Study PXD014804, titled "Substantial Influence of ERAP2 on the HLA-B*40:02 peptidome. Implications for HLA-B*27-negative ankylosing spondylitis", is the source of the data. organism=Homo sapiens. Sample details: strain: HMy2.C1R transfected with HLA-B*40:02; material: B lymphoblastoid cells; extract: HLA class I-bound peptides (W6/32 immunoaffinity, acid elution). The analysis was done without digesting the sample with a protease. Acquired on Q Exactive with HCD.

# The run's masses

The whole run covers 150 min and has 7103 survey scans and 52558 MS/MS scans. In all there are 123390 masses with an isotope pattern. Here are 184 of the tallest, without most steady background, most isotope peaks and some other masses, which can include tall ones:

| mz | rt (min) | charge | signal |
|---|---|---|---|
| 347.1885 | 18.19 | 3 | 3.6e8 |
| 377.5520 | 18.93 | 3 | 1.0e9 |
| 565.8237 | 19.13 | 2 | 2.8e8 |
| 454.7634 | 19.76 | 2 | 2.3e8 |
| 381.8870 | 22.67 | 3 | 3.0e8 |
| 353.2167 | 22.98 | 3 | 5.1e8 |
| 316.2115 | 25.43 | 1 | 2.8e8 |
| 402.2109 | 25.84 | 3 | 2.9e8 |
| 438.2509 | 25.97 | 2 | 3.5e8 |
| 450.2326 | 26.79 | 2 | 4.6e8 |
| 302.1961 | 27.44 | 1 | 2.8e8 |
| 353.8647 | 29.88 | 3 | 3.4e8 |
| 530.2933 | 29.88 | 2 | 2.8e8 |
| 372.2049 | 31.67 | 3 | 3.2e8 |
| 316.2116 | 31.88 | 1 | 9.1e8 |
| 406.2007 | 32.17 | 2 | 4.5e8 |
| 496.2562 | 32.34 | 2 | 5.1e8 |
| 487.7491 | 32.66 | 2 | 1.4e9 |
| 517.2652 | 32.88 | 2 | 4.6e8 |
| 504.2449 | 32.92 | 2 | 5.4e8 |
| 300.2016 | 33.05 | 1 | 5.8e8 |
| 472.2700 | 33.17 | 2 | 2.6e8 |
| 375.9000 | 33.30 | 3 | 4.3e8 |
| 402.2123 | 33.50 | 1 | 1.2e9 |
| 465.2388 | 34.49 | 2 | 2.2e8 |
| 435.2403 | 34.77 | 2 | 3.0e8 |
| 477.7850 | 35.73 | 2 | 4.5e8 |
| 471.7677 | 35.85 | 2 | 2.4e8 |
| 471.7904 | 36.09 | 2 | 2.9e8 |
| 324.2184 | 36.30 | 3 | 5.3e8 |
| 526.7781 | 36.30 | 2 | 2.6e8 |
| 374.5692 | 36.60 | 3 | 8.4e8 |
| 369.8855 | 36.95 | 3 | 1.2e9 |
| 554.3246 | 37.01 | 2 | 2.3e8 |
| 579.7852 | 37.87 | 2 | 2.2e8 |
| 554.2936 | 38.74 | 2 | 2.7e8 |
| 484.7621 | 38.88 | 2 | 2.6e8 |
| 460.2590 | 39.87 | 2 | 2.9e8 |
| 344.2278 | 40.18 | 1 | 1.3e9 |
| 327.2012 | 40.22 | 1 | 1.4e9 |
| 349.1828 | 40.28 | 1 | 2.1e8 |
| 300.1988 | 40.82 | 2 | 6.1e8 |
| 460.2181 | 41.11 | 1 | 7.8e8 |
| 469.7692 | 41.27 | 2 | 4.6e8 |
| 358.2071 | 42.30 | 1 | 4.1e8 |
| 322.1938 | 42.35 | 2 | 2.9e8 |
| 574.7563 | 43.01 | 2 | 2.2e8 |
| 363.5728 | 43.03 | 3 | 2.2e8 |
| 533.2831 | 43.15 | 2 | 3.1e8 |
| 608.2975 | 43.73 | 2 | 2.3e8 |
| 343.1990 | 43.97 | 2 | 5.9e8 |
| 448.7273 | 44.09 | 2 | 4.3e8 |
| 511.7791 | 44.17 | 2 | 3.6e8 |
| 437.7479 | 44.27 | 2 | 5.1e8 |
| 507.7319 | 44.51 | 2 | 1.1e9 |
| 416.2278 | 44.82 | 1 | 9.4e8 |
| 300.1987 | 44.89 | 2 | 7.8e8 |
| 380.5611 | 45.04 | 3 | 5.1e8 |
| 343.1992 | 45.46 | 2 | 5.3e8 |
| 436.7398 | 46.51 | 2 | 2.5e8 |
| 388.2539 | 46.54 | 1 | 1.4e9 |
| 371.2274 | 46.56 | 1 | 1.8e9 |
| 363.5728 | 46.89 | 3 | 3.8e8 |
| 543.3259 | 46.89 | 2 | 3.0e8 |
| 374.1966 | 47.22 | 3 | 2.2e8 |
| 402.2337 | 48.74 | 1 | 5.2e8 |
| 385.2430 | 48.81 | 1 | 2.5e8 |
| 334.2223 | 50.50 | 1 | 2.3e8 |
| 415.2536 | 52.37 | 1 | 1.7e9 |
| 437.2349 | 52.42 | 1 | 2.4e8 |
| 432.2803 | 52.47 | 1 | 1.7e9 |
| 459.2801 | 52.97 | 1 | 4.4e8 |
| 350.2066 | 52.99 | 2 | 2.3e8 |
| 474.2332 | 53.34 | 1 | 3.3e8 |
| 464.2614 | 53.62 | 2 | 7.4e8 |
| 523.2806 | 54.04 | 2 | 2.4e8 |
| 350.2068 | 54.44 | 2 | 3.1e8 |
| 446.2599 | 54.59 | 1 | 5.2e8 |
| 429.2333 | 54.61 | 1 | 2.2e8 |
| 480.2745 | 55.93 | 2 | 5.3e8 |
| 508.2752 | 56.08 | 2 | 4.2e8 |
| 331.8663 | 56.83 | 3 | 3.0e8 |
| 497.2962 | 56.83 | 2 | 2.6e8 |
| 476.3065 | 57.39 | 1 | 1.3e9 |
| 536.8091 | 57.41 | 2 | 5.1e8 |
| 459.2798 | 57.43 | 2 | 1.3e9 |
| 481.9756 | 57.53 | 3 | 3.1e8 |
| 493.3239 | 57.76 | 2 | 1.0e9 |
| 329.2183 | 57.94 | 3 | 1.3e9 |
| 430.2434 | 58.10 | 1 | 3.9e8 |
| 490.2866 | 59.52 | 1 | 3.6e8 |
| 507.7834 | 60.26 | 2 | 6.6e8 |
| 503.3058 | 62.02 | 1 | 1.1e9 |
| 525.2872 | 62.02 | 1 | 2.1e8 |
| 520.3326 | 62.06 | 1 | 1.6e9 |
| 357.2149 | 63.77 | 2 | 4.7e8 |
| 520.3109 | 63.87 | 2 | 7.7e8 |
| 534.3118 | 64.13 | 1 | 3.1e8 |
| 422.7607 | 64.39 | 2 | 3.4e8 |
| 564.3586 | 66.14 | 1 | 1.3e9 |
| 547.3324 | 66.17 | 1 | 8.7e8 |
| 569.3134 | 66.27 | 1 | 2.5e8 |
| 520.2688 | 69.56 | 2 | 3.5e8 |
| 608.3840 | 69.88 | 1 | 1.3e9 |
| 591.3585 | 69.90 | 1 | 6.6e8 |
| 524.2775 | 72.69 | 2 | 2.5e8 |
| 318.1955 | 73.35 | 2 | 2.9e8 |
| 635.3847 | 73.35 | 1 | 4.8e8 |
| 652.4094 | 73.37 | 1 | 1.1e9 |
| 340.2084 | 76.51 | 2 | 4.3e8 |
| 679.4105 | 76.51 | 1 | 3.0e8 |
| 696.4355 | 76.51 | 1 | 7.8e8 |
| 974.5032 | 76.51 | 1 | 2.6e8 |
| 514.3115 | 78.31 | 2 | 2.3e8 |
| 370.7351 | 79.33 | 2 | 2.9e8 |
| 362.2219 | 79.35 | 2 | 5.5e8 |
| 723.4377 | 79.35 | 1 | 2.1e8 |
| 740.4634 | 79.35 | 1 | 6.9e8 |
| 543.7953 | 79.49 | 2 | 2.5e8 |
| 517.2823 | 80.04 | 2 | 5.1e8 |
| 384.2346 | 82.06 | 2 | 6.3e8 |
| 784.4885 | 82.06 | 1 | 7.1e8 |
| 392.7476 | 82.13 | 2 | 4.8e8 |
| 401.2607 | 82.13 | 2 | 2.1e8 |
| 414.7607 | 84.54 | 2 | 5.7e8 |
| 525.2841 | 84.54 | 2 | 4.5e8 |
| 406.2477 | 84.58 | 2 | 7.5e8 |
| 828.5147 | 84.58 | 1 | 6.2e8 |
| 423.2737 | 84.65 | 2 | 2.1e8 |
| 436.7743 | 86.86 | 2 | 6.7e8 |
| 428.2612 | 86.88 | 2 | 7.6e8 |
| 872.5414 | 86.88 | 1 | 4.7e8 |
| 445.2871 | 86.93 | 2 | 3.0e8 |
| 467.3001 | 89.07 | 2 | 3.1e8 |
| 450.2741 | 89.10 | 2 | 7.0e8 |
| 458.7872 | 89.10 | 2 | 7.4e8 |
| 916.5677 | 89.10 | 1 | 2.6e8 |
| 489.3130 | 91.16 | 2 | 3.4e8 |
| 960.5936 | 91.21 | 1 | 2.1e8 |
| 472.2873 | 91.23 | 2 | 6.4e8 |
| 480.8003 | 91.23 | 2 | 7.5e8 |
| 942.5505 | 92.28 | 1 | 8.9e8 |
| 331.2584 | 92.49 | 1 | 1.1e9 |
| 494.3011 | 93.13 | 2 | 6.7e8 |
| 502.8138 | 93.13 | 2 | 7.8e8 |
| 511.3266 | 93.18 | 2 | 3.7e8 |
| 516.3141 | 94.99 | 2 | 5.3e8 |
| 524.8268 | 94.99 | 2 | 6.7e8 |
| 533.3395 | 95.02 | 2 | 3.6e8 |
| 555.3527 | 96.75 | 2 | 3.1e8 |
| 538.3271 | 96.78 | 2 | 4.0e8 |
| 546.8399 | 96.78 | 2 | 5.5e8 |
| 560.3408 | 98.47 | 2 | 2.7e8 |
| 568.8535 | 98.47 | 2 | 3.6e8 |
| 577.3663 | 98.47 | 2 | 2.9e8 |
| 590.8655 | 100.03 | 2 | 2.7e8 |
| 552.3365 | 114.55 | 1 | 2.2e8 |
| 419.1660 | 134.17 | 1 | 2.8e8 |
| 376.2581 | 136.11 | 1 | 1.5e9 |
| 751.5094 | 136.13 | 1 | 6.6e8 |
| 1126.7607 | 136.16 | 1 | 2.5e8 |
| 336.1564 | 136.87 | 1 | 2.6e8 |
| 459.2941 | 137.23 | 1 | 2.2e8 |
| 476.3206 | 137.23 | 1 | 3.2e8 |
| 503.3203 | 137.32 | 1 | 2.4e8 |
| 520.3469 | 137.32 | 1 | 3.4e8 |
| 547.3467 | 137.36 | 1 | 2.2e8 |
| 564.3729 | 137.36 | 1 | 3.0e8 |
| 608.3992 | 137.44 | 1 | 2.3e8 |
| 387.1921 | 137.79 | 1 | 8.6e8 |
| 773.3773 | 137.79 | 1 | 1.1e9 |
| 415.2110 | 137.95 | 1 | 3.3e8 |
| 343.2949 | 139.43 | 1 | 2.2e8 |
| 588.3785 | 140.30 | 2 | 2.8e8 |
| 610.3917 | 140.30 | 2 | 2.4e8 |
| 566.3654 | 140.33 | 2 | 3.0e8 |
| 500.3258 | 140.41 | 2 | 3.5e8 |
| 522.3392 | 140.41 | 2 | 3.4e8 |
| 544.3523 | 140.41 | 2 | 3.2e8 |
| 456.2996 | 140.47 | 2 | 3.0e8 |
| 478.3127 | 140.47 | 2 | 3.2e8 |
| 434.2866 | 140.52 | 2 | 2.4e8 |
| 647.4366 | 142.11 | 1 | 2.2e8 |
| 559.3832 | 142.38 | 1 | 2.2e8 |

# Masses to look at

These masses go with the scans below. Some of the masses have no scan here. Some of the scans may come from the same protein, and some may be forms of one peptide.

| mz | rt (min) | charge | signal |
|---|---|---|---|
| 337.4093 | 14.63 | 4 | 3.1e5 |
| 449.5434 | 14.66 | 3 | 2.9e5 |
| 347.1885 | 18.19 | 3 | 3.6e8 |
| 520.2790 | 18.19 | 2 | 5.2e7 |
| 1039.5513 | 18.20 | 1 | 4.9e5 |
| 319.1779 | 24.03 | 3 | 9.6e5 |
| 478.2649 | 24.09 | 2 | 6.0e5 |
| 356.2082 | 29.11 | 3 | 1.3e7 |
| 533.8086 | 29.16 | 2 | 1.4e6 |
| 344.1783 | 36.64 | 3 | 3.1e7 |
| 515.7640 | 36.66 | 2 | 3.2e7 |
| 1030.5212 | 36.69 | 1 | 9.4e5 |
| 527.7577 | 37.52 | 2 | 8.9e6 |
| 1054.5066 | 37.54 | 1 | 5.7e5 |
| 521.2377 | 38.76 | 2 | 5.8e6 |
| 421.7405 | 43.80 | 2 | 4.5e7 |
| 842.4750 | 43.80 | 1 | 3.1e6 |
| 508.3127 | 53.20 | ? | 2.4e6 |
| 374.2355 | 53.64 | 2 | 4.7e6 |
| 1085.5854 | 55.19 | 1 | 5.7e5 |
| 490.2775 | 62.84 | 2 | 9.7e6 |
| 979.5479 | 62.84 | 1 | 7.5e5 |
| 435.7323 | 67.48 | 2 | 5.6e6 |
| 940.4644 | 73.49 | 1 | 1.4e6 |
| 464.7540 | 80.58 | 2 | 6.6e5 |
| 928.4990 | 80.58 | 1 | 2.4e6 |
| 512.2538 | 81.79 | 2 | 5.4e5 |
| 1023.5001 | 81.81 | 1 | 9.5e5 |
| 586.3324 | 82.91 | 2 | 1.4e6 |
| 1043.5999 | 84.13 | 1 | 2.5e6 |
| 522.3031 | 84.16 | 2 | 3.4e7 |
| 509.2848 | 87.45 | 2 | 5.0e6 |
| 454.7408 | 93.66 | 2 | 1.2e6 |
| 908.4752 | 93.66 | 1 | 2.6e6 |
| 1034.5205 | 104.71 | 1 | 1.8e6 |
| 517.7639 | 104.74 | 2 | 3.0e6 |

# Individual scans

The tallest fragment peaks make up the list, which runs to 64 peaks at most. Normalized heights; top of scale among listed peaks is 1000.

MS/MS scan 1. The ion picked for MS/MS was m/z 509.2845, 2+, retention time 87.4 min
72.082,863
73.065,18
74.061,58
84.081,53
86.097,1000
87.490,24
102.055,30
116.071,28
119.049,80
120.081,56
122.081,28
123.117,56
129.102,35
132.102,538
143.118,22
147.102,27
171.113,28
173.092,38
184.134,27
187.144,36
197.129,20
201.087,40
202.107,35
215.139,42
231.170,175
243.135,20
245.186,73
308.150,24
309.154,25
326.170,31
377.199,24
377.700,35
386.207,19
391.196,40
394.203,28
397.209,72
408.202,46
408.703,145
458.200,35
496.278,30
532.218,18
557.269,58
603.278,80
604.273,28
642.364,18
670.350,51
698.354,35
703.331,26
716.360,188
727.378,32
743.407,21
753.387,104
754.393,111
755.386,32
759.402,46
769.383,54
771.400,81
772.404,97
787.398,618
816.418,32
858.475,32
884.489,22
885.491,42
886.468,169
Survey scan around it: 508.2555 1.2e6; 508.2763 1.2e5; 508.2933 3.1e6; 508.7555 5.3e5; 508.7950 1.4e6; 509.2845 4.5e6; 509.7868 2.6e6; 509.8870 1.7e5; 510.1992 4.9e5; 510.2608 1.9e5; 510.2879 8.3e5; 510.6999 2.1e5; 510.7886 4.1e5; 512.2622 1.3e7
Proposed sequence: KDFPDLAVL 85%
Peak identities: y1 = 132.102; y2 = 231.170; b3 = 391.196; b5 = 603.278; b6 = 716.360; b7 = 787.398; b7^2 = 394.203; b8 = 886.468; b6-H2O = 698.354; b7-H2O = 769.383; a7 = 759.402; a8 = 858.475; int AV-CO = 143.118; int AV = 171.113; int PDL = 326.170; int PDLA = 397.209; int PDLAV = 496.278; Imm-V = 72.082; Imm-K-NH3 = 84.081; Imm-L/I = 86.097; Imm-F = 120.081

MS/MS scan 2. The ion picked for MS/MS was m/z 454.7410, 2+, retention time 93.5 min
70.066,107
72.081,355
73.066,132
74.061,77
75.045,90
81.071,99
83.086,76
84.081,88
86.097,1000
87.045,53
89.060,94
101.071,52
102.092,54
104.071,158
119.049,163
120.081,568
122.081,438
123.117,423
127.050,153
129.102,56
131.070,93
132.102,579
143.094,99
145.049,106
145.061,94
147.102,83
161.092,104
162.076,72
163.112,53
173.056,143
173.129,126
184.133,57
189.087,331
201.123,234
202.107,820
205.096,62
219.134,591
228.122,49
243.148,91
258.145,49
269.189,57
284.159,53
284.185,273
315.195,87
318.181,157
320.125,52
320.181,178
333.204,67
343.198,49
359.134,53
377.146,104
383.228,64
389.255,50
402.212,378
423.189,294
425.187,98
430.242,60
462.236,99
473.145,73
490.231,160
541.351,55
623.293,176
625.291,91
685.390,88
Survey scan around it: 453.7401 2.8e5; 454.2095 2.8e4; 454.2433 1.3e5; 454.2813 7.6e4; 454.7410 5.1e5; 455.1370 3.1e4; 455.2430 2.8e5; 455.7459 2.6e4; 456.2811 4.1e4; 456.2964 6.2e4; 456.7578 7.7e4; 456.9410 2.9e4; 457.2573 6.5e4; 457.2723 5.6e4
Proposed sequence: GDFGLVTSL 99%
Peak identities: y1 = 132.102; y2 = 219.134; y3 = 320.181; b2 = 173.056; b3 = 320.125; b4 = 377.146; b5 = 490.231; y2-H2O = 201.123; b4-H2O = 359.134; a2 = 145.061; a5 = 462.236; int FGL = 318.181; Imm-V = 72.081; Imm-T = 74.061; Imm-L/I = 86.097; Imm-F = 120.081

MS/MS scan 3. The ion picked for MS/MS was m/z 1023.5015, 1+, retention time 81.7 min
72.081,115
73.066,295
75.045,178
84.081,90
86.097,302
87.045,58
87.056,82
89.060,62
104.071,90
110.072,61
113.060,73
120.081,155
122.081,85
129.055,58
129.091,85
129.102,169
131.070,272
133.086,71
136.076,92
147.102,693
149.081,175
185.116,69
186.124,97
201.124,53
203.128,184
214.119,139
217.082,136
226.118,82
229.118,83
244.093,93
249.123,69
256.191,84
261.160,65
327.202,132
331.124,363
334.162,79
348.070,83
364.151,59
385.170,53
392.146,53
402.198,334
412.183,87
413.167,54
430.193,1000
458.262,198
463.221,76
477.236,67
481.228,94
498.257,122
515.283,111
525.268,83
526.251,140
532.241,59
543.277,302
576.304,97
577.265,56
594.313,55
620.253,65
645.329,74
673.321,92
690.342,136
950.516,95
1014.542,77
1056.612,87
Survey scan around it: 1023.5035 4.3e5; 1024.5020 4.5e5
Proposed sequence: SENVIFTDV 99%
Peak identities: y3 = 334.162; y4 = 481.228; y5 = 594.313; b2 = 217.082; b3 = 331.124; b4 = 430.193; b5 = 543.277; b6 = 690.342; y4-H2O = 463.221; y5-H2O = 576.304; b4-H2O = 412.183; b4-NH3 = 413.167; b5-H2O = 525.268; b5-NH3 = 526.251; b6-NH3 = 673.321; a4 = 402.198; a5 = 515.283; int NVI = 327.202; int FTD = 364.151; int IFTD = 477.236; Imm-V = 72.081; Imm-L/I = 86.097; Imm-N = 87.056; Imm-F = 120.081

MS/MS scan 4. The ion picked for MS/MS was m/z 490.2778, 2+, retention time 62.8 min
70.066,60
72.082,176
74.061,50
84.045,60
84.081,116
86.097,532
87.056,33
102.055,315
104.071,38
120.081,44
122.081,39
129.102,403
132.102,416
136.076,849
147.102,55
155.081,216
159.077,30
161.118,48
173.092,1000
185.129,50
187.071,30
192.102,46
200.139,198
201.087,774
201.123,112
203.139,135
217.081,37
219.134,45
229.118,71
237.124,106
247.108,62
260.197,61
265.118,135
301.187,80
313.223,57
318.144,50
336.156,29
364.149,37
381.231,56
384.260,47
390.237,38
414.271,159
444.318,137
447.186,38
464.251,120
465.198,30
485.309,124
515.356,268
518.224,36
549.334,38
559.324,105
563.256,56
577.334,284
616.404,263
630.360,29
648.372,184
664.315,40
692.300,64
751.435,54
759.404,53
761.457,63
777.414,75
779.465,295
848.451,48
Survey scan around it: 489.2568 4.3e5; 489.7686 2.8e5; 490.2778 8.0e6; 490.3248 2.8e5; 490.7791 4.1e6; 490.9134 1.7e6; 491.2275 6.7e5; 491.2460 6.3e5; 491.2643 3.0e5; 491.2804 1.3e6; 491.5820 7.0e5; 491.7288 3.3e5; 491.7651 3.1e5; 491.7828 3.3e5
Proposed sequence: AEYTAKIAL 99%
Peak identities: y1 = 132.102; y2 = 203.139; y4 = 444.318; y5 = 515.356; y6 = 616.404; y7 = 779.465; y7^2 = 390.237; b2 = 201.087; b3 = 364.149; b4 = 465.198; b7 = 777.414; b8 = 848.451; y2-H2O = 185.129; y7-H2O = 761.457; y7-H2O^2 = 381.231; b4-H2O = 447.186; b5-H2O = 518.224; b7-H2O = 759.404; a2 = 173.092; a3 = 336.156; int AK = 200.139; int YT-CO = 237.124; int YT-H2O = 247.108; int YT = 265.118; int TAK = 301.187; int AKI = 313.223; int AKIA = 384.260; int TAKI = 414.271; int YTAK = 464.251; Imm-T = 74.061; Imm-E-H2O = 84.045; Imm-K-NH3 = 84.081; Imm-L/I = 86.097; Imm-E = 102.055; Imm-Y = 136.076

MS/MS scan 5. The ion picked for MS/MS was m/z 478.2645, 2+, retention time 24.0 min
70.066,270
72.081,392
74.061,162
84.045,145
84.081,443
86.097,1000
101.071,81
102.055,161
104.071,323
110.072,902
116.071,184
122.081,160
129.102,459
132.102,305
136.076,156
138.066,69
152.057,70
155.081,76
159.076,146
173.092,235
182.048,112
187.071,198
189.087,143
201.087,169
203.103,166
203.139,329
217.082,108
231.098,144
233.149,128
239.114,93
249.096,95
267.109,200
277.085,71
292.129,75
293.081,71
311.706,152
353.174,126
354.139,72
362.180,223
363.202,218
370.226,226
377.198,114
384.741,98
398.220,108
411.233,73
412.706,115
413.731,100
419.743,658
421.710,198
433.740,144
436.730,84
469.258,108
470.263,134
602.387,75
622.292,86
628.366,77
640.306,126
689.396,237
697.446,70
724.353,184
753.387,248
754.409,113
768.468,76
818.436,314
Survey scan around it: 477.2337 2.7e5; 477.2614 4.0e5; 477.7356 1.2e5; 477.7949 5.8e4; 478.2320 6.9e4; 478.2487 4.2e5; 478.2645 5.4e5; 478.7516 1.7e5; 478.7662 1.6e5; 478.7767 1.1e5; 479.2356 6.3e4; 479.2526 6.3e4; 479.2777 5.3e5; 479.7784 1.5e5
Proposed sequence: SEHSKAILA 99%
Peak identities: y2 = 203.139; y6 = 602.387; y7^2 = 370.226; b2 = 217.082; b3 = 354.139; b6 = 640.306; b7 = 753.387; b7^2 = 377.198; b8^2 = 433.740; b6-H2O = 622.292; a2 = 189.087; precursor-H2O^2 = 469.258; Imm-E-H2O = 84.045; Imm-K-NH3 = 84.081; Imm-L/I = 86.097; Imm-E = 102.055; Imm-H = 110.072

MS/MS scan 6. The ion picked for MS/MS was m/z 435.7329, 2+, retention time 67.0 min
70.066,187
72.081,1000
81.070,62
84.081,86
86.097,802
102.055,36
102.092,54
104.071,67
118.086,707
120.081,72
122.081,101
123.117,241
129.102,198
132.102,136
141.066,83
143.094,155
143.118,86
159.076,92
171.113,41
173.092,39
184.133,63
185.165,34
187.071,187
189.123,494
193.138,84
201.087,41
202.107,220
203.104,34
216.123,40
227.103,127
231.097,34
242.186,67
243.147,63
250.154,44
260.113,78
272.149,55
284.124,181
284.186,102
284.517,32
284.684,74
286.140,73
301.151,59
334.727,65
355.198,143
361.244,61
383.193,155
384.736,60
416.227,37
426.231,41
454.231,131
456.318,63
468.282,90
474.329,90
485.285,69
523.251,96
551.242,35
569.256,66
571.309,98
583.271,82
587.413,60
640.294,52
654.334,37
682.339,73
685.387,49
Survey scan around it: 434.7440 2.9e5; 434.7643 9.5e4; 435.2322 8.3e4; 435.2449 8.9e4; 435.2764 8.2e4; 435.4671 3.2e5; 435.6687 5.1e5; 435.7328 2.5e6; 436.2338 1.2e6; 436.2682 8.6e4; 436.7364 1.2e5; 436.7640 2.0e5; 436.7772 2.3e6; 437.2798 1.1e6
Proposed sequence: no reliable match

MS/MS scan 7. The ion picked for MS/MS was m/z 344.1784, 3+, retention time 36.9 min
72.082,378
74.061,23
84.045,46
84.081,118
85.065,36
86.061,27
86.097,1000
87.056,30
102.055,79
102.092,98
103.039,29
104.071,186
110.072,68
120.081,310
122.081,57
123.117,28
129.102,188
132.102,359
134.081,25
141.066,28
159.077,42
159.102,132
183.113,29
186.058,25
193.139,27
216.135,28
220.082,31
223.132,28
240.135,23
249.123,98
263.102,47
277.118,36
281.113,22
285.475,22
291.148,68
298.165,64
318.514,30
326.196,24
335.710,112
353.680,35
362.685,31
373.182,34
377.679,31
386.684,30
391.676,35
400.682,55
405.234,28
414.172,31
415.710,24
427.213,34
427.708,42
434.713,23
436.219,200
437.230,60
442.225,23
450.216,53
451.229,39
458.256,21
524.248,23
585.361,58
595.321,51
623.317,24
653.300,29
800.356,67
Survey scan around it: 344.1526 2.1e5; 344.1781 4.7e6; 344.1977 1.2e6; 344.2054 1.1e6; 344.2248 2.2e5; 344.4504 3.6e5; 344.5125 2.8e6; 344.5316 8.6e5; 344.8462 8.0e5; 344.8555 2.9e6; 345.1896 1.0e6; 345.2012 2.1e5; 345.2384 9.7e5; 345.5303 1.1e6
Proposed sequence: FEHKEEVL 95%
Peak identities: y1 = 132.102; y7^2 = 442.225; b2 = 277.118; b3 = 414.172; b6 = 800.356; b6^2 = 400.682; b7^2 = 450.216; b5-H2O = 653.300; b6-H2O^2 = 391.676; a2 = 249.123; int EHKE = 524.248; Imm-V = 72.082; Imm-E-H2O = 84.045; Imm-K-NH3 = 84.081; Imm-L/I = 86.097; Imm-E = 102.055; Imm-H = 110.072; Imm-F = 120.081

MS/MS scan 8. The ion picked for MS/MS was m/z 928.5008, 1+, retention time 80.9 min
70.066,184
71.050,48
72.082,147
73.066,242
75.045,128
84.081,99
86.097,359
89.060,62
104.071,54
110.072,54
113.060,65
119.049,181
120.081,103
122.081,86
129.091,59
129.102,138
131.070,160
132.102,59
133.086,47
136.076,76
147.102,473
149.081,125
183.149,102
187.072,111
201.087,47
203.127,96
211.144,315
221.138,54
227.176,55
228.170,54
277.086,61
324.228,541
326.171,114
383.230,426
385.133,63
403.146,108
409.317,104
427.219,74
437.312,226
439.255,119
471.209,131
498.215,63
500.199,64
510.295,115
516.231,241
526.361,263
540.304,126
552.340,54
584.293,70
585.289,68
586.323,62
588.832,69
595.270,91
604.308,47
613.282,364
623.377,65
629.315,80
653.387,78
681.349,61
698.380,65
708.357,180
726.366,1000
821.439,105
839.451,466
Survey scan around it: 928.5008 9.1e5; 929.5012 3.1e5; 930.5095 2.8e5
Proposed sequence: GETDPLLIA 99%
Peak identities: y5 = 526.361; b2 = 187.072; b4 = 403.146; b5 = 500.199; b6 = 613.282; b7 = 726.366; b8 = 839.451; y6-H2O = 623.377; b4-H2O = 385.133; b6-H2O = 595.270; b7-H2O = 708.357; b8-H2O = 821.439; a6 = 585.289; int PLL = 324.228; int DPL = 326.171; int TDPL = 427.219; int PLLI = 437.312; int DPLL = 439.255; Imm-P = 70.066; Imm-L/I = 86.097

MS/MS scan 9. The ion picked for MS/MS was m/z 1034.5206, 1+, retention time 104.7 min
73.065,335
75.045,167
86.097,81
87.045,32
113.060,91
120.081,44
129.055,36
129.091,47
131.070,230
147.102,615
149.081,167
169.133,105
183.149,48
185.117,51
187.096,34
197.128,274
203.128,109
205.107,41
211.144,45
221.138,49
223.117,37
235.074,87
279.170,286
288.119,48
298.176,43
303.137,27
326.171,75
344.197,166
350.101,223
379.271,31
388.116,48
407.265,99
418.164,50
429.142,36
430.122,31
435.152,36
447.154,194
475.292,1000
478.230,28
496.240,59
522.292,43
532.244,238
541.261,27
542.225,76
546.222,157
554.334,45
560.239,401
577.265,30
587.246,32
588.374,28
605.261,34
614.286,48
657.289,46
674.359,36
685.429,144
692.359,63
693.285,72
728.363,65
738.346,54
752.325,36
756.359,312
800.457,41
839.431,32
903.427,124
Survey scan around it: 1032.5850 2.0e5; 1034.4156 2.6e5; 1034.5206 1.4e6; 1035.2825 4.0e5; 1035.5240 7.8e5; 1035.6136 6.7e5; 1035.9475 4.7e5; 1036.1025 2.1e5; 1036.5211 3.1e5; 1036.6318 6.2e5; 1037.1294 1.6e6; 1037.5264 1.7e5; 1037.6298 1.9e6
Proposed sequence: SM[Oxidation]DPLPVFL 98%
Peak identities: y2 = 279.170; y4 = 475.292; y5 = 588.374; y6 = 685.429; y7 = 800.457; b2 = 235.074; b3 = 350.101; b4 = 447.154; b5 = 560.239; b6 = 657.289; b7 = 756.359; b8 = 903.427; b4-H2O = 429.142; b5-CH4SO = 496.240; b5-H2O = 542.225; b7-CH4SO = 692.359; b7-H2O = 738.346; b8-CH4SO = 839.431; a5 = 532.244; a7 = 728.363; int PV-CO = 169.133; int PL-CO = 183.149; int PV = 197.128; int PL = 211.144; int DPL = 326.171; int PVF = 344.197; int PLPV = 407.265; int PLPVF = 554.334; Imm-L/I = 86.097; Imm-F = 120.081

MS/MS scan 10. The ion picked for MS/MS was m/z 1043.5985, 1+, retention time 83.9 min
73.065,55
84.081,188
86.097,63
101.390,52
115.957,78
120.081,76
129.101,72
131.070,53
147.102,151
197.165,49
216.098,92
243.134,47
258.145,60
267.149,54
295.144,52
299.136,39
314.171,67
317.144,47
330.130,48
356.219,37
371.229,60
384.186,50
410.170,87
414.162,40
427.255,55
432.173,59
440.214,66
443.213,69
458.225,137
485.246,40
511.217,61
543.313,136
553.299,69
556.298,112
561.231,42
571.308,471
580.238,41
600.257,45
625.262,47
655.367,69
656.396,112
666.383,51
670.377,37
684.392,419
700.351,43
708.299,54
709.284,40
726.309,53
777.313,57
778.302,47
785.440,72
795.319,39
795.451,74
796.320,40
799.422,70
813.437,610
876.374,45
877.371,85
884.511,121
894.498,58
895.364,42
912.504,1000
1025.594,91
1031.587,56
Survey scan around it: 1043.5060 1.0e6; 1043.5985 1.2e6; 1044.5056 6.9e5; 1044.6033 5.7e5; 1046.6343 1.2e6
Proposed sequence: KEAEILEVL 99%
Peak identities: b2 = 258.145; b4 = 458.225; b5 = 571.308; b6 = 684.392; b7 = 813.437; b8 = 912.504; b4-H2O = 440.214; b5-H2O = 553.299; b6-H2O = 666.383; b8-H2O = 894.498; a5 = 543.313; a6 = 656.396; a7 = 785.440; a8 = 884.511; precursor-H2O = 1025.594; int EI = 243.134; int AEI = 314.171; int EAE = 330.130; int EIL = 356.219; int AEIL = 427.255; int EAEI = 443.213; Imm-K-NH3 = 84.081; Imm-L/I = 86.097

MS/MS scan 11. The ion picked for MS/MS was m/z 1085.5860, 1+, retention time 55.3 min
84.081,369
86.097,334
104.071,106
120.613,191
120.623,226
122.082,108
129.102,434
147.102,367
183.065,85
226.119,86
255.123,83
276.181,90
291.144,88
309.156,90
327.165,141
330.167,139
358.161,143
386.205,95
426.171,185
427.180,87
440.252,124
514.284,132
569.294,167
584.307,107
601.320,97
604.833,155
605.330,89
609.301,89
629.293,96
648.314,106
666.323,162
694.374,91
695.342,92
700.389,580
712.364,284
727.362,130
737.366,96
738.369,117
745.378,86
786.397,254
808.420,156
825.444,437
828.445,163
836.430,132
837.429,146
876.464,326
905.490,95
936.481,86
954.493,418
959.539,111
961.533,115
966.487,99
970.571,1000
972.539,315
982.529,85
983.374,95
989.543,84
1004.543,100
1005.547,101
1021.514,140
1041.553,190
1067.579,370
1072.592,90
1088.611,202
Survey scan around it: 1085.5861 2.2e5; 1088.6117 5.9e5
Proposed sequence: KEQPTQLEL 99%
Peak identities: y6 = 700.389; y7 = 828.445; b3 = 386.205; b5 = 584.307; b6 = 712.364; b7 = 825.444; b8 = 954.493; b6-NH3 = 695.342; b7-NH3 = 808.420; b8-H2O = 936.481; precursor-H2O = 1067.579; int QPT-H2O = 309.156; int QPT = 327.165; int PTQL = 440.252; int PTQLE = 569.294; Imm-K-NH3 = 84.081; Imm-L/I = 86.097

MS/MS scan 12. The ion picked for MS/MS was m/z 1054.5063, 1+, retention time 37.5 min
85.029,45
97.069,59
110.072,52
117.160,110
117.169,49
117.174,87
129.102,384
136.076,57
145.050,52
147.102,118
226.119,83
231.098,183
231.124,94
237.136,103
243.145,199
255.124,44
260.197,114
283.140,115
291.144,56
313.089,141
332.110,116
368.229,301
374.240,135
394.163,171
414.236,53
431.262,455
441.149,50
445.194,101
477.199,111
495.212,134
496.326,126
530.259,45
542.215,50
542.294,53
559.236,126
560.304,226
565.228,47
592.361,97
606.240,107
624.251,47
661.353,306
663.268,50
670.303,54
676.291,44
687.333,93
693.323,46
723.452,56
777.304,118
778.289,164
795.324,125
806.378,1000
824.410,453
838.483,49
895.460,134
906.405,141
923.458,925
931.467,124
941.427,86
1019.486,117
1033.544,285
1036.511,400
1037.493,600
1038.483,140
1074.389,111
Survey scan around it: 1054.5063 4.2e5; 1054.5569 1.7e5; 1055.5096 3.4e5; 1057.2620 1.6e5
Proposed sequence: TEYTEGNKL 99%
Peak identities: y2 = 260.197; y3 = 374.240; y4 = 431.262; y5 = 560.304; y6 = 661.353; y7 = 824.410; b2 = 231.098; b3 = 394.163; b4 = 495.212; b5 = 624.251; b7 = 795.324; y4-NH3 = 414.236; y5-H2O = 542.294; b4-H2O = 477.199; b5-H2O = 606.240; b6-H2O = 663.268; b7-H2O = 777.304; b7-NH3 = 778.289; Imm-Y = 136.076
Apparently also in the isolation window: SEDLNKHVL, 1+, precursor 1054.56. Ions: b3 = 332.110; y3 = 368.229; b4 = 445.194; y4 = 496.326; b5 = 559.236; b6 = 687.333; y6 = 723.452; y7 = 838.483; b8 = 923.458

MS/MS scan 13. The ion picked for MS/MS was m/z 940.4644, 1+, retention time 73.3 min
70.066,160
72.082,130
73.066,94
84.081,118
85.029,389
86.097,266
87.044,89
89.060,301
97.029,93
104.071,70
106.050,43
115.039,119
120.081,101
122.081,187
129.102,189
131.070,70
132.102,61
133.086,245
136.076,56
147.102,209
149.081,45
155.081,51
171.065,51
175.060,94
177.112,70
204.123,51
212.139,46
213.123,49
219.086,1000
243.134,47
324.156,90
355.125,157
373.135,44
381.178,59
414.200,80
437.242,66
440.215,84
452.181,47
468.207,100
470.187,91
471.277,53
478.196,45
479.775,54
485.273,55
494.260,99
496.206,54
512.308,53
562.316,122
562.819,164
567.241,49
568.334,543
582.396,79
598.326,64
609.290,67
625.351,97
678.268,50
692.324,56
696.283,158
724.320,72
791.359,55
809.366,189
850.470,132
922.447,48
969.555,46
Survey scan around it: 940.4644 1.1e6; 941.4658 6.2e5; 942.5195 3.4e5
Proposed sequence: AEDGPPELL 99%
Peak identities: y1 = 132.102; y4 = 471.277; y5 = 568.334; y6 = 625.351; b4 = 373.135; b5 = 470.187; b6 = 567.241; b7 = 696.283; b8 = 809.366; b4-H2O = 355.125; b5-H2O = 452.181; b7-H2O = 678.268; b8-H2O = 791.359; precursor-H2O = 922.447; int PPE = 324.156; int GPPE = 381.178; int PPEL = 437.242; Imm-P = 70.066; Imm-L/I = 86.097

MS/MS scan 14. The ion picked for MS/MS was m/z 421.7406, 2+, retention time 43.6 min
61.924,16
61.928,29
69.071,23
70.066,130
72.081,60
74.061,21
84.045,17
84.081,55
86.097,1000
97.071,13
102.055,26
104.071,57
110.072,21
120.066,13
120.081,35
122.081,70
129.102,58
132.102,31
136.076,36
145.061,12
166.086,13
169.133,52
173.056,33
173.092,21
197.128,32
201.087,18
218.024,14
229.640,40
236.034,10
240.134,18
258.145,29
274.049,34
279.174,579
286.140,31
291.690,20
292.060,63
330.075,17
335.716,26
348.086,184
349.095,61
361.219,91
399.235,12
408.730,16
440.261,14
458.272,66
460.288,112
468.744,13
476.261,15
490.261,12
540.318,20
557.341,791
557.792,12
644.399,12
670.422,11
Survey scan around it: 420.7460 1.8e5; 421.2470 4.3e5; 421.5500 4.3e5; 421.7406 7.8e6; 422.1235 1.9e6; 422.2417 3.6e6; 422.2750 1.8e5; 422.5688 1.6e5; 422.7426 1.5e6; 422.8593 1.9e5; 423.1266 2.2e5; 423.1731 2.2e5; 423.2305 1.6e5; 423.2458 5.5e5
Proposed sequence: GDIPVSRV 98%
Peak identities: y3 = 361.219; y4 = 460.288; y5 = 557.341; y5^2 = 279.174; y6 = 670.422; y6^2 = 335.716; b2 = 173.056; b3 = 286.140; y5-NH3 = 540.318; a2 = 145.061; a3 = 258.145; int PV-CO = 169.133; int PV = 197.128; int PVSR = 440.261; Imm-P = 70.066; Imm-V = 72.081; Imm-L/I = 86.097

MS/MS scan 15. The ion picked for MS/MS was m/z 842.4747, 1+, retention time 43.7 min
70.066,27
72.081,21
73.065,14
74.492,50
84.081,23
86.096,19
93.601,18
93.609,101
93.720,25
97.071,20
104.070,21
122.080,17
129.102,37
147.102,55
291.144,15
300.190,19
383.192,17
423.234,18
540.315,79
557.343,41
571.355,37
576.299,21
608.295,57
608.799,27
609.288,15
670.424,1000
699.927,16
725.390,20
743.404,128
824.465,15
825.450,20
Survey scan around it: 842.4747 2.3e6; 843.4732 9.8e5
Proposed sequence: GDIPVSRV 98%
Peak identities: y5 = 557.343; y6 = 670.424; b4 = 383.192; b7 = 725.390; y5-NH3 = 540.315; precursor-H2O = 824.465; precursor-NH3 = 825.450; Imm-P = 70.066; Imm-V = 72.081; Imm-L/I = 86.096

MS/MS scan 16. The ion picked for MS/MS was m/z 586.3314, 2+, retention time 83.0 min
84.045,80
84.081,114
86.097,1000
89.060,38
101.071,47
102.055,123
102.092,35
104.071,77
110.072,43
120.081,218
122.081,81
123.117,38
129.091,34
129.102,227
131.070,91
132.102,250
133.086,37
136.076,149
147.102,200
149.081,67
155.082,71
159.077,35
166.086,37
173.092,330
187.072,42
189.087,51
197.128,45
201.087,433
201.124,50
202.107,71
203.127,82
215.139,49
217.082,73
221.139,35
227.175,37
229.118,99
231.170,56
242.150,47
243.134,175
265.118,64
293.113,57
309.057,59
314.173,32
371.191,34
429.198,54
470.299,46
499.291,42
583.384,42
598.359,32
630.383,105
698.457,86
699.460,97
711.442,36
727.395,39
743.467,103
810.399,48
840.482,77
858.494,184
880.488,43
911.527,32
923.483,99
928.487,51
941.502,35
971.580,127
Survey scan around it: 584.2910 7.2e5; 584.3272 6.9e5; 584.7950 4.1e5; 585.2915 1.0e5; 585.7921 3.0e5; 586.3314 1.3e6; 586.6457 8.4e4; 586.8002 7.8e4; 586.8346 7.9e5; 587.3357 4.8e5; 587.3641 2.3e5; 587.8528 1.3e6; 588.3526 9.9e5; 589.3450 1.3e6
Proposed sequence: AEIDIKLQEL 99%
Peak identities: y1 = 132.102; y5 = 630.383; y6 = 743.467; y7 = 858.494; y8 = 971.580; b2 = 201.087; b3 = 314.173; b4 = 429.198; b8 = 911.527; y2-H2O = 243.134; y3-H2O = 371.191; y7-H2O = 840.482; a2 = 173.092; int ID-CO = 201.124; int ID = 229.118; int LQ = 242.150; int IDIK = 470.299; int KLQE = 499.291; Imm-E-H2O = 84.045; Imm-K-NH3 = 84.081; Imm-L/I = 86.097; Imm-Q = 101.071; Imm-E = 102.055

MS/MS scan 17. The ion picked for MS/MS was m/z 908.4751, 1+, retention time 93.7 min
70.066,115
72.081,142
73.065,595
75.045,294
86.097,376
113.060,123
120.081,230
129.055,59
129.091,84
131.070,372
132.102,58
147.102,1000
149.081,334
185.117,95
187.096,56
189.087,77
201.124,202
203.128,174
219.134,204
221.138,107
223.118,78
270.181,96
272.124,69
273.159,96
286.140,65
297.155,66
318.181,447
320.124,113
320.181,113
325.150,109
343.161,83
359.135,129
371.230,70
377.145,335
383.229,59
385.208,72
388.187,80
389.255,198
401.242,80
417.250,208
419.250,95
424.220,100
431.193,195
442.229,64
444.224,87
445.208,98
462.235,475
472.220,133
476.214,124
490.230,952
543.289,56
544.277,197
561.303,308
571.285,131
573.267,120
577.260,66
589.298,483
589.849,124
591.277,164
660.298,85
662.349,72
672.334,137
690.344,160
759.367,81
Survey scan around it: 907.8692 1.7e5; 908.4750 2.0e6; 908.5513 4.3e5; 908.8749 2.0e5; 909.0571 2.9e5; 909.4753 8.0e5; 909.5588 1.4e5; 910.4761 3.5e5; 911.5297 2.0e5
Same neutral mass as scan 2, at another charge and at about the same time. Shared peaks include scan 2's b3, b4, b5, y1, y2 and y3.
Proposed sequence: GDFGLVTSL 99%
Peak identities: y1 = 132.102; y2 = 219.134; y3 = 320.181; y4 = 419.250; b3 = 320.124; b4 = 377.145; b5 = 490.230; b6 = 589.298; b7 = 690.344; y2-H2O = 201.124; y4-H2O = 401.242; b4-H2O = 359.135; b5-H2O = 472.220; b6-H2O = 571.285; b7-H2O = 672.334; b8-H2O = 759.367; a5 = 462.235; a6 = 561.303; a7 = 662.349; int GLV = 270.181; int FGL = 318.181; int GLVT = 371.230; int FGLV = 417.250; Imm-V = 72.081; Imm-L/I = 86.097; Imm-F = 120.081

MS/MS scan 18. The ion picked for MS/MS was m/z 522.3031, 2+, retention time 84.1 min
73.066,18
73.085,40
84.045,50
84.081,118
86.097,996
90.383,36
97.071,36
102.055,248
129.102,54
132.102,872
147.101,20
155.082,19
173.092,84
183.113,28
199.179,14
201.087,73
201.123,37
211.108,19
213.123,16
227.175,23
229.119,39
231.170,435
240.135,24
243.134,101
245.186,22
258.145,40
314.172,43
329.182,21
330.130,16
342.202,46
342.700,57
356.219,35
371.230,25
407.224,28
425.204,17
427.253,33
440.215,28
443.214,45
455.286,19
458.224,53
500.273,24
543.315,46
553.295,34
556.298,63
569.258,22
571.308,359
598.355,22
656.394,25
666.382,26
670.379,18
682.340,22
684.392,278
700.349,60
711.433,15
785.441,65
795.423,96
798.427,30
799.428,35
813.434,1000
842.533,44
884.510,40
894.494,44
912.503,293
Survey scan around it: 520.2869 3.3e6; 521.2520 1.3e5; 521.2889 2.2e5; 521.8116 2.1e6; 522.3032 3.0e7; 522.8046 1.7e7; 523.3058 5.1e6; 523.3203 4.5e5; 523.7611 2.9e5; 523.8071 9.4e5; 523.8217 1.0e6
Same neutral mass as scan 10, at another charge and at about the same time. Shared peaks include that scan's b2, b4, b5, b6, b7 and b8.
Proposed sequence: KEAEILEVL 99%
Peak identities: y1 = 132.102; y2 = 231.170; b2 = 258.145; b3 = 329.182; b4 = 458.224; b5 = 571.308; b6 = 684.392; b6^2 = 342.700; b7 = 813.434; b7^2 = 407.224; b8 = 912.503; y3-H2O = 342.202; y4-H2O = 455.286; b2-H2O = 240.135; b4-H2O = 440.215; b5-H2O = 553.295; b6-H2O = 666.382; b7-H2O = 795.423; b8-H2O = 894.494; a5 = 543.315; a6 = 656.394; a7 = 785.441; a8 = 884.510; int EA-CO = 173.092; int IL-CO = 199.179; int EA = 201.087; int EV-CO = 201.123; int EV-H2O = 211.108; int IL = 227.175; int EV = 229.119; int EI = 243.134; int AEI = 314.172; int EAE = 330.130; int EIL = 356.219; int AEIL = 427.253; int EAEI = 443.214; Imm-E-H2O = 84.045; Imm-K-NH3 = 84.081; Imm-L/I = 86.097; Imm-E = 102.055

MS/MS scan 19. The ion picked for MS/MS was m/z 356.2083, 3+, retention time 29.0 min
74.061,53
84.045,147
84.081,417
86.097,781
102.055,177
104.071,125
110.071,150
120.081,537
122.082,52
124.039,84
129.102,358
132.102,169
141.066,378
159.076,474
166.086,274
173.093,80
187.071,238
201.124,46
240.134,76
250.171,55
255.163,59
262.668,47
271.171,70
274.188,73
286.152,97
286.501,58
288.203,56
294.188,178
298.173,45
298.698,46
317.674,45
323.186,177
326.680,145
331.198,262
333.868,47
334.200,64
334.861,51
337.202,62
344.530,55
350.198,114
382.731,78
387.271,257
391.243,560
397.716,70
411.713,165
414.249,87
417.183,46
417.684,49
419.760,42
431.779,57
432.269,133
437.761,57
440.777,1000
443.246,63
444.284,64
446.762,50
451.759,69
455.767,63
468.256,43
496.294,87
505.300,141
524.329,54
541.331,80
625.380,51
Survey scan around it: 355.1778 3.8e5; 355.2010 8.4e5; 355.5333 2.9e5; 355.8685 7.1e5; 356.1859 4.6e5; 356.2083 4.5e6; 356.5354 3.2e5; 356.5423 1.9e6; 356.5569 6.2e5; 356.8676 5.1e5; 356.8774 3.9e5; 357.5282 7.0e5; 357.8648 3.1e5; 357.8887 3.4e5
Proposed sequence: GEVRTHIRV 99%
Peak identities: y2 = 274.188; y3 = 387.271; y4 = 524.329; y4^2 = 262.668; y5 = 625.380; y6^2 = 391.243; y7^2 = 440.777; y7^3 = 294.188; y8^2 = 505.300; y8^3 = 337.202; b2 = 187.071; y6-NH3^2 = 382.731; y7-NH3^2 = 432.269; y8-H2O^2 = 496.294; a2 = 159.076; Imm-T = 74.061; Imm-E-H2O = 84.045; Imm-L/I = 86.097; Imm-E = 102.055; Imm-H = 110.071

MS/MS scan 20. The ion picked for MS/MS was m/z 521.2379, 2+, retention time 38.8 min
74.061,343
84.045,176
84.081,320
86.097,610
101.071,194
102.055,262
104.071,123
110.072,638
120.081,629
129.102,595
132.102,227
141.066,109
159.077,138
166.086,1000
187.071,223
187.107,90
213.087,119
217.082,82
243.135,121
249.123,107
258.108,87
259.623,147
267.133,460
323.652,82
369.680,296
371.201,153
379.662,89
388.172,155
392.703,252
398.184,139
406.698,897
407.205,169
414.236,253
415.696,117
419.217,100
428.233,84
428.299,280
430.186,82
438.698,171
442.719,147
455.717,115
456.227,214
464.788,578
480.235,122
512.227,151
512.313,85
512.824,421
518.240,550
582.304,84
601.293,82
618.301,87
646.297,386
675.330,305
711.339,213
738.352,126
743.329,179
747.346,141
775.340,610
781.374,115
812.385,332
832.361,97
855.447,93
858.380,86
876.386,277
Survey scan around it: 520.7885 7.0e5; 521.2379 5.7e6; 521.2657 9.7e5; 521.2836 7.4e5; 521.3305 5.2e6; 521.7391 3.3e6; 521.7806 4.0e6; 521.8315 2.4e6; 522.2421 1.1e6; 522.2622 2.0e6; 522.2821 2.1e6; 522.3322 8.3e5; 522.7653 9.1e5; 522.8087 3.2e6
Proposed sequence: RDVM[Oxidation]QETF 98%
Peak identities: y1 = 166.086; y2 = 267.133; b3 = 371.201; b4 = 518.240; b4^2 = 259.623; b5 = 646.297; b5^2 = 323.652; b6 = 775.340; b6^2 = 388.172; b7 = 876.386; b7^2 = 438.698; y2-H2O = 249.123; b6-CH4SO = 711.339; b6-NH3^2 = 379.662; b7-CH4SO = 812.385; b7-H2O = 858.380; b7-NH3^2 = 430.186; a5 = 618.301; a6 = 747.346; precursor-H2O^2 = 512.227; Imm-T = 74.061; Imm-E-H2O = 84.045; Imm-Q = 101.071; Imm-E = 102.055; Imm-F = 120.081

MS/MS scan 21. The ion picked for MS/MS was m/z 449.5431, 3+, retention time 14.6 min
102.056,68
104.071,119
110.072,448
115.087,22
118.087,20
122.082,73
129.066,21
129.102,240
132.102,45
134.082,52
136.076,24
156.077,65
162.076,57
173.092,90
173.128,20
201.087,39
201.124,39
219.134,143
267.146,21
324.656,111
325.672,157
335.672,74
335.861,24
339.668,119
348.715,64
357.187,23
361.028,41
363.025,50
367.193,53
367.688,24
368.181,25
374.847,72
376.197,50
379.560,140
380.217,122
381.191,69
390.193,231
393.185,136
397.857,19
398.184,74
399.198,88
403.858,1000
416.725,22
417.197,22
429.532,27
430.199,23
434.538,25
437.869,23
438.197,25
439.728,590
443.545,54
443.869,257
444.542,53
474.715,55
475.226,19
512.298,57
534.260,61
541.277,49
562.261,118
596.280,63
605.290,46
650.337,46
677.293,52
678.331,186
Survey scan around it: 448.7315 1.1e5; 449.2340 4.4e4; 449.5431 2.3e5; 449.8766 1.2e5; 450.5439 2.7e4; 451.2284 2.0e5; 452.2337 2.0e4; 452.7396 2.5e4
Proposed sequence: REFEDRDRSH 95%
Peak identities: y1 = 156.077; y5^2 = 335.672; y6^2 = 393.185; b4 = 562.261; b5 = 677.293; b6^2 = 417.197; b7^2 = 474.715; b9^2 = 596.280; precursor-H2O^3 = 443.545; precursor-NH3^3 = 443.869; Imm-E = 102.056; Imm-H = 110.072

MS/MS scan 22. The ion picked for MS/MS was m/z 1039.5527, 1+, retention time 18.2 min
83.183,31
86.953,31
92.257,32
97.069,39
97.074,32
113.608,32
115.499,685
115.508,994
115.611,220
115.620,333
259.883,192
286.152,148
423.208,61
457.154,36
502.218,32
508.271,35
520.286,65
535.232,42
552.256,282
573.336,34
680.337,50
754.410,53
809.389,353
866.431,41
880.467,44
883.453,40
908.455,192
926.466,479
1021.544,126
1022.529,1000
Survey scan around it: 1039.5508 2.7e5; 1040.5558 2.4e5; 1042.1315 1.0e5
Proposed sequence: REHEKEVL 99%
Peak identities: y6 = 754.410; y7 = 883.453; b2 = 286.152; b3 = 423.208; b4 = 552.256; b5 = 680.337; b6 = 809.389; b7 = 908.455; y7-NH3 = 866.431; b4-NH3 = 535.232; a7 = 880.467; precursor-H2O = 1021.544; precursor-NH3 = 1022.529

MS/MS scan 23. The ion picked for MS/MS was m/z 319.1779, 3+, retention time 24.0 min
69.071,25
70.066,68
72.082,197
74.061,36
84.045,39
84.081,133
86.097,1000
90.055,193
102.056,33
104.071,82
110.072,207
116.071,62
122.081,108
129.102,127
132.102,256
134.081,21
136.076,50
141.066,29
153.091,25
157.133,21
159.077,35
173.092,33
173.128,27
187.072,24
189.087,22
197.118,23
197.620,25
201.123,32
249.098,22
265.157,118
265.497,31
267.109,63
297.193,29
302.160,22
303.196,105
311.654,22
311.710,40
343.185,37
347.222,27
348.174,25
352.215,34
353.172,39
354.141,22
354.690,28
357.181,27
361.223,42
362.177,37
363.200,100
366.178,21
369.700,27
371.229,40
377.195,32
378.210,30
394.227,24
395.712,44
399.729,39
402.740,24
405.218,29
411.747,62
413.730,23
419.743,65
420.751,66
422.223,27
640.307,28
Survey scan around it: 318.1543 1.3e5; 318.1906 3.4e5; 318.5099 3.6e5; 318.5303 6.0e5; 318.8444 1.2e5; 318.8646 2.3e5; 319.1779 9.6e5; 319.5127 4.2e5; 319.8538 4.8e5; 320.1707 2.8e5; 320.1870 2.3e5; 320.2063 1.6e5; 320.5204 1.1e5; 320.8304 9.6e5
The same neutral mass as scan 5, in a different charge state and at about the same time. Shared peaks include that scan's b3, b6 and b7^2.
Proposed sequence: SEHSKAILA 80%
Peak identities: y1 = 90.055; b3 = 354.141; b6 = 640.307; b7^2 = 377.195; y7-H2O^2 = 361.223; b6-H2O^2 = 311.654; a2 = 189.087; Imm-E-H2O = 84.045; Imm-K-NH3 = 84.081; Imm-L/I = 86.097; Imm-E = 102.056; Imm-H = 110.072

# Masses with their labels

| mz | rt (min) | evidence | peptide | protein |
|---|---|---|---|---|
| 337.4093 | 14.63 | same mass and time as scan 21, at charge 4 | REFEDRDRSH | CBFB |
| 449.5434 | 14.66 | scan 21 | REFEDRDRSH | CBFB |
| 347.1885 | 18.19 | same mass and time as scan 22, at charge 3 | REHEKEVL | STMN1 |
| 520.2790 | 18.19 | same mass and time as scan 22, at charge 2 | REHEKEVL | STMN1 |
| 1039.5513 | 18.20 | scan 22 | REHEKEVL | STMN1 |
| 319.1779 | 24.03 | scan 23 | SEHSKAILA (uncertain) | TXLNG, if the peptide is right |
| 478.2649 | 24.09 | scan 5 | SEHSKAILA | TXLNG |
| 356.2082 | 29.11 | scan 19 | GEVRTHIRV | GNL3L |
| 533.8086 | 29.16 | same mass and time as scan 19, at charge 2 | GEVRTHIRV | GNL3L |
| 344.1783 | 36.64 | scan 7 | FEHKEEVL | GNL3L |
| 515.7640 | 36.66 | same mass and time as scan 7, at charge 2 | FEHKEEVL | GNL3L |
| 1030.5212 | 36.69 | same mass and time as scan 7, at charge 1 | FEHKEEVL | GNL3L |
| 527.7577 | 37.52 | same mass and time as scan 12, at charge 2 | TEYTEGNKL | RLIM |
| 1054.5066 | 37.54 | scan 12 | TEYTEGNKL | RLIM |
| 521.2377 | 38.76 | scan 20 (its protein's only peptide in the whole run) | RDVM[Oxidation]QETF | ZNF124 (or a close relative) (rests on one peptide) |
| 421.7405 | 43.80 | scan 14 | GDIPVSRV | GGA2 |
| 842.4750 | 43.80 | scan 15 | GDIPVSRV | GGA2 |
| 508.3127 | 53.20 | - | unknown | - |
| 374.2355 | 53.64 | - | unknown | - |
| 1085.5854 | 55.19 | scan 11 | KEQPTQLEL | IL12RB1 |
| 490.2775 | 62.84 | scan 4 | AEYTAKIAL | EZR |
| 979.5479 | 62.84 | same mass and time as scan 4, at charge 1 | AEYTAKIAL | EZR |
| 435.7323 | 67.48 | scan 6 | unknown | - |
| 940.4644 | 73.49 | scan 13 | AEDGPPELL | RBBP4 (or a close relative) |
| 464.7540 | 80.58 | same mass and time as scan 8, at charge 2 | GETDPLLIA | POLR2F |
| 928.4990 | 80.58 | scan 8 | GETDPLLIA | POLR2F |
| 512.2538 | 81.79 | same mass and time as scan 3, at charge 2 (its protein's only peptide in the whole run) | SENVIFTDV | EPRS1 (rests on one peptide) |
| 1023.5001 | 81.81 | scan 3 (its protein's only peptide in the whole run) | SENVIFTDV | EPRS1 (rests on one peptide) |
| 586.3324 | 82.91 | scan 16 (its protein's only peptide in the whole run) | AEIDIKLQEL | FSIP1 (rests on one peptide) |
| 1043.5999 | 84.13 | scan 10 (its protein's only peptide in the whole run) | KEAEILEVL | CPOX (rests on one peptide) |
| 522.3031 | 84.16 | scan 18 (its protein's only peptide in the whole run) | KEAEILEVL | CPOX (rests on one peptide) |
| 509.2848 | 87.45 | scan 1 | KDFPDLAVL | GGA2 |
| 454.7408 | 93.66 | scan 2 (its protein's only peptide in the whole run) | GDFGLVTSL | EIF2AK2 (rests on one peptide) |
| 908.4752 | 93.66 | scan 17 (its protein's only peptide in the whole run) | GDFGLVTSL | EIF2AK2 (rests on one peptide) |
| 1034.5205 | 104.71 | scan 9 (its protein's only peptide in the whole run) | SM[Oxidation]DPLPVFL | POGZ (rests on one peptide) |
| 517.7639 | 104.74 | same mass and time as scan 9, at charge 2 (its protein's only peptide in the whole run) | SM[Oxidation]DPLPVFL | POGZ (rests on one peptide) |

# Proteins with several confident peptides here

- Scans 1, 14 and 15: 2 peptides of ADP-ribosylation factor-binding protein GGA2 (GGA2, Q9UJY4). These scans cover residues 329-336 and 602-610 of its 613 residues.
- Scans 7 and 19: 2 peptides of Guanine nucleotide-binding protein-like 3-like protein (GNL3L, Q9NVN8). These scans cover residues 99-106 and 247-255 of its 582 residues.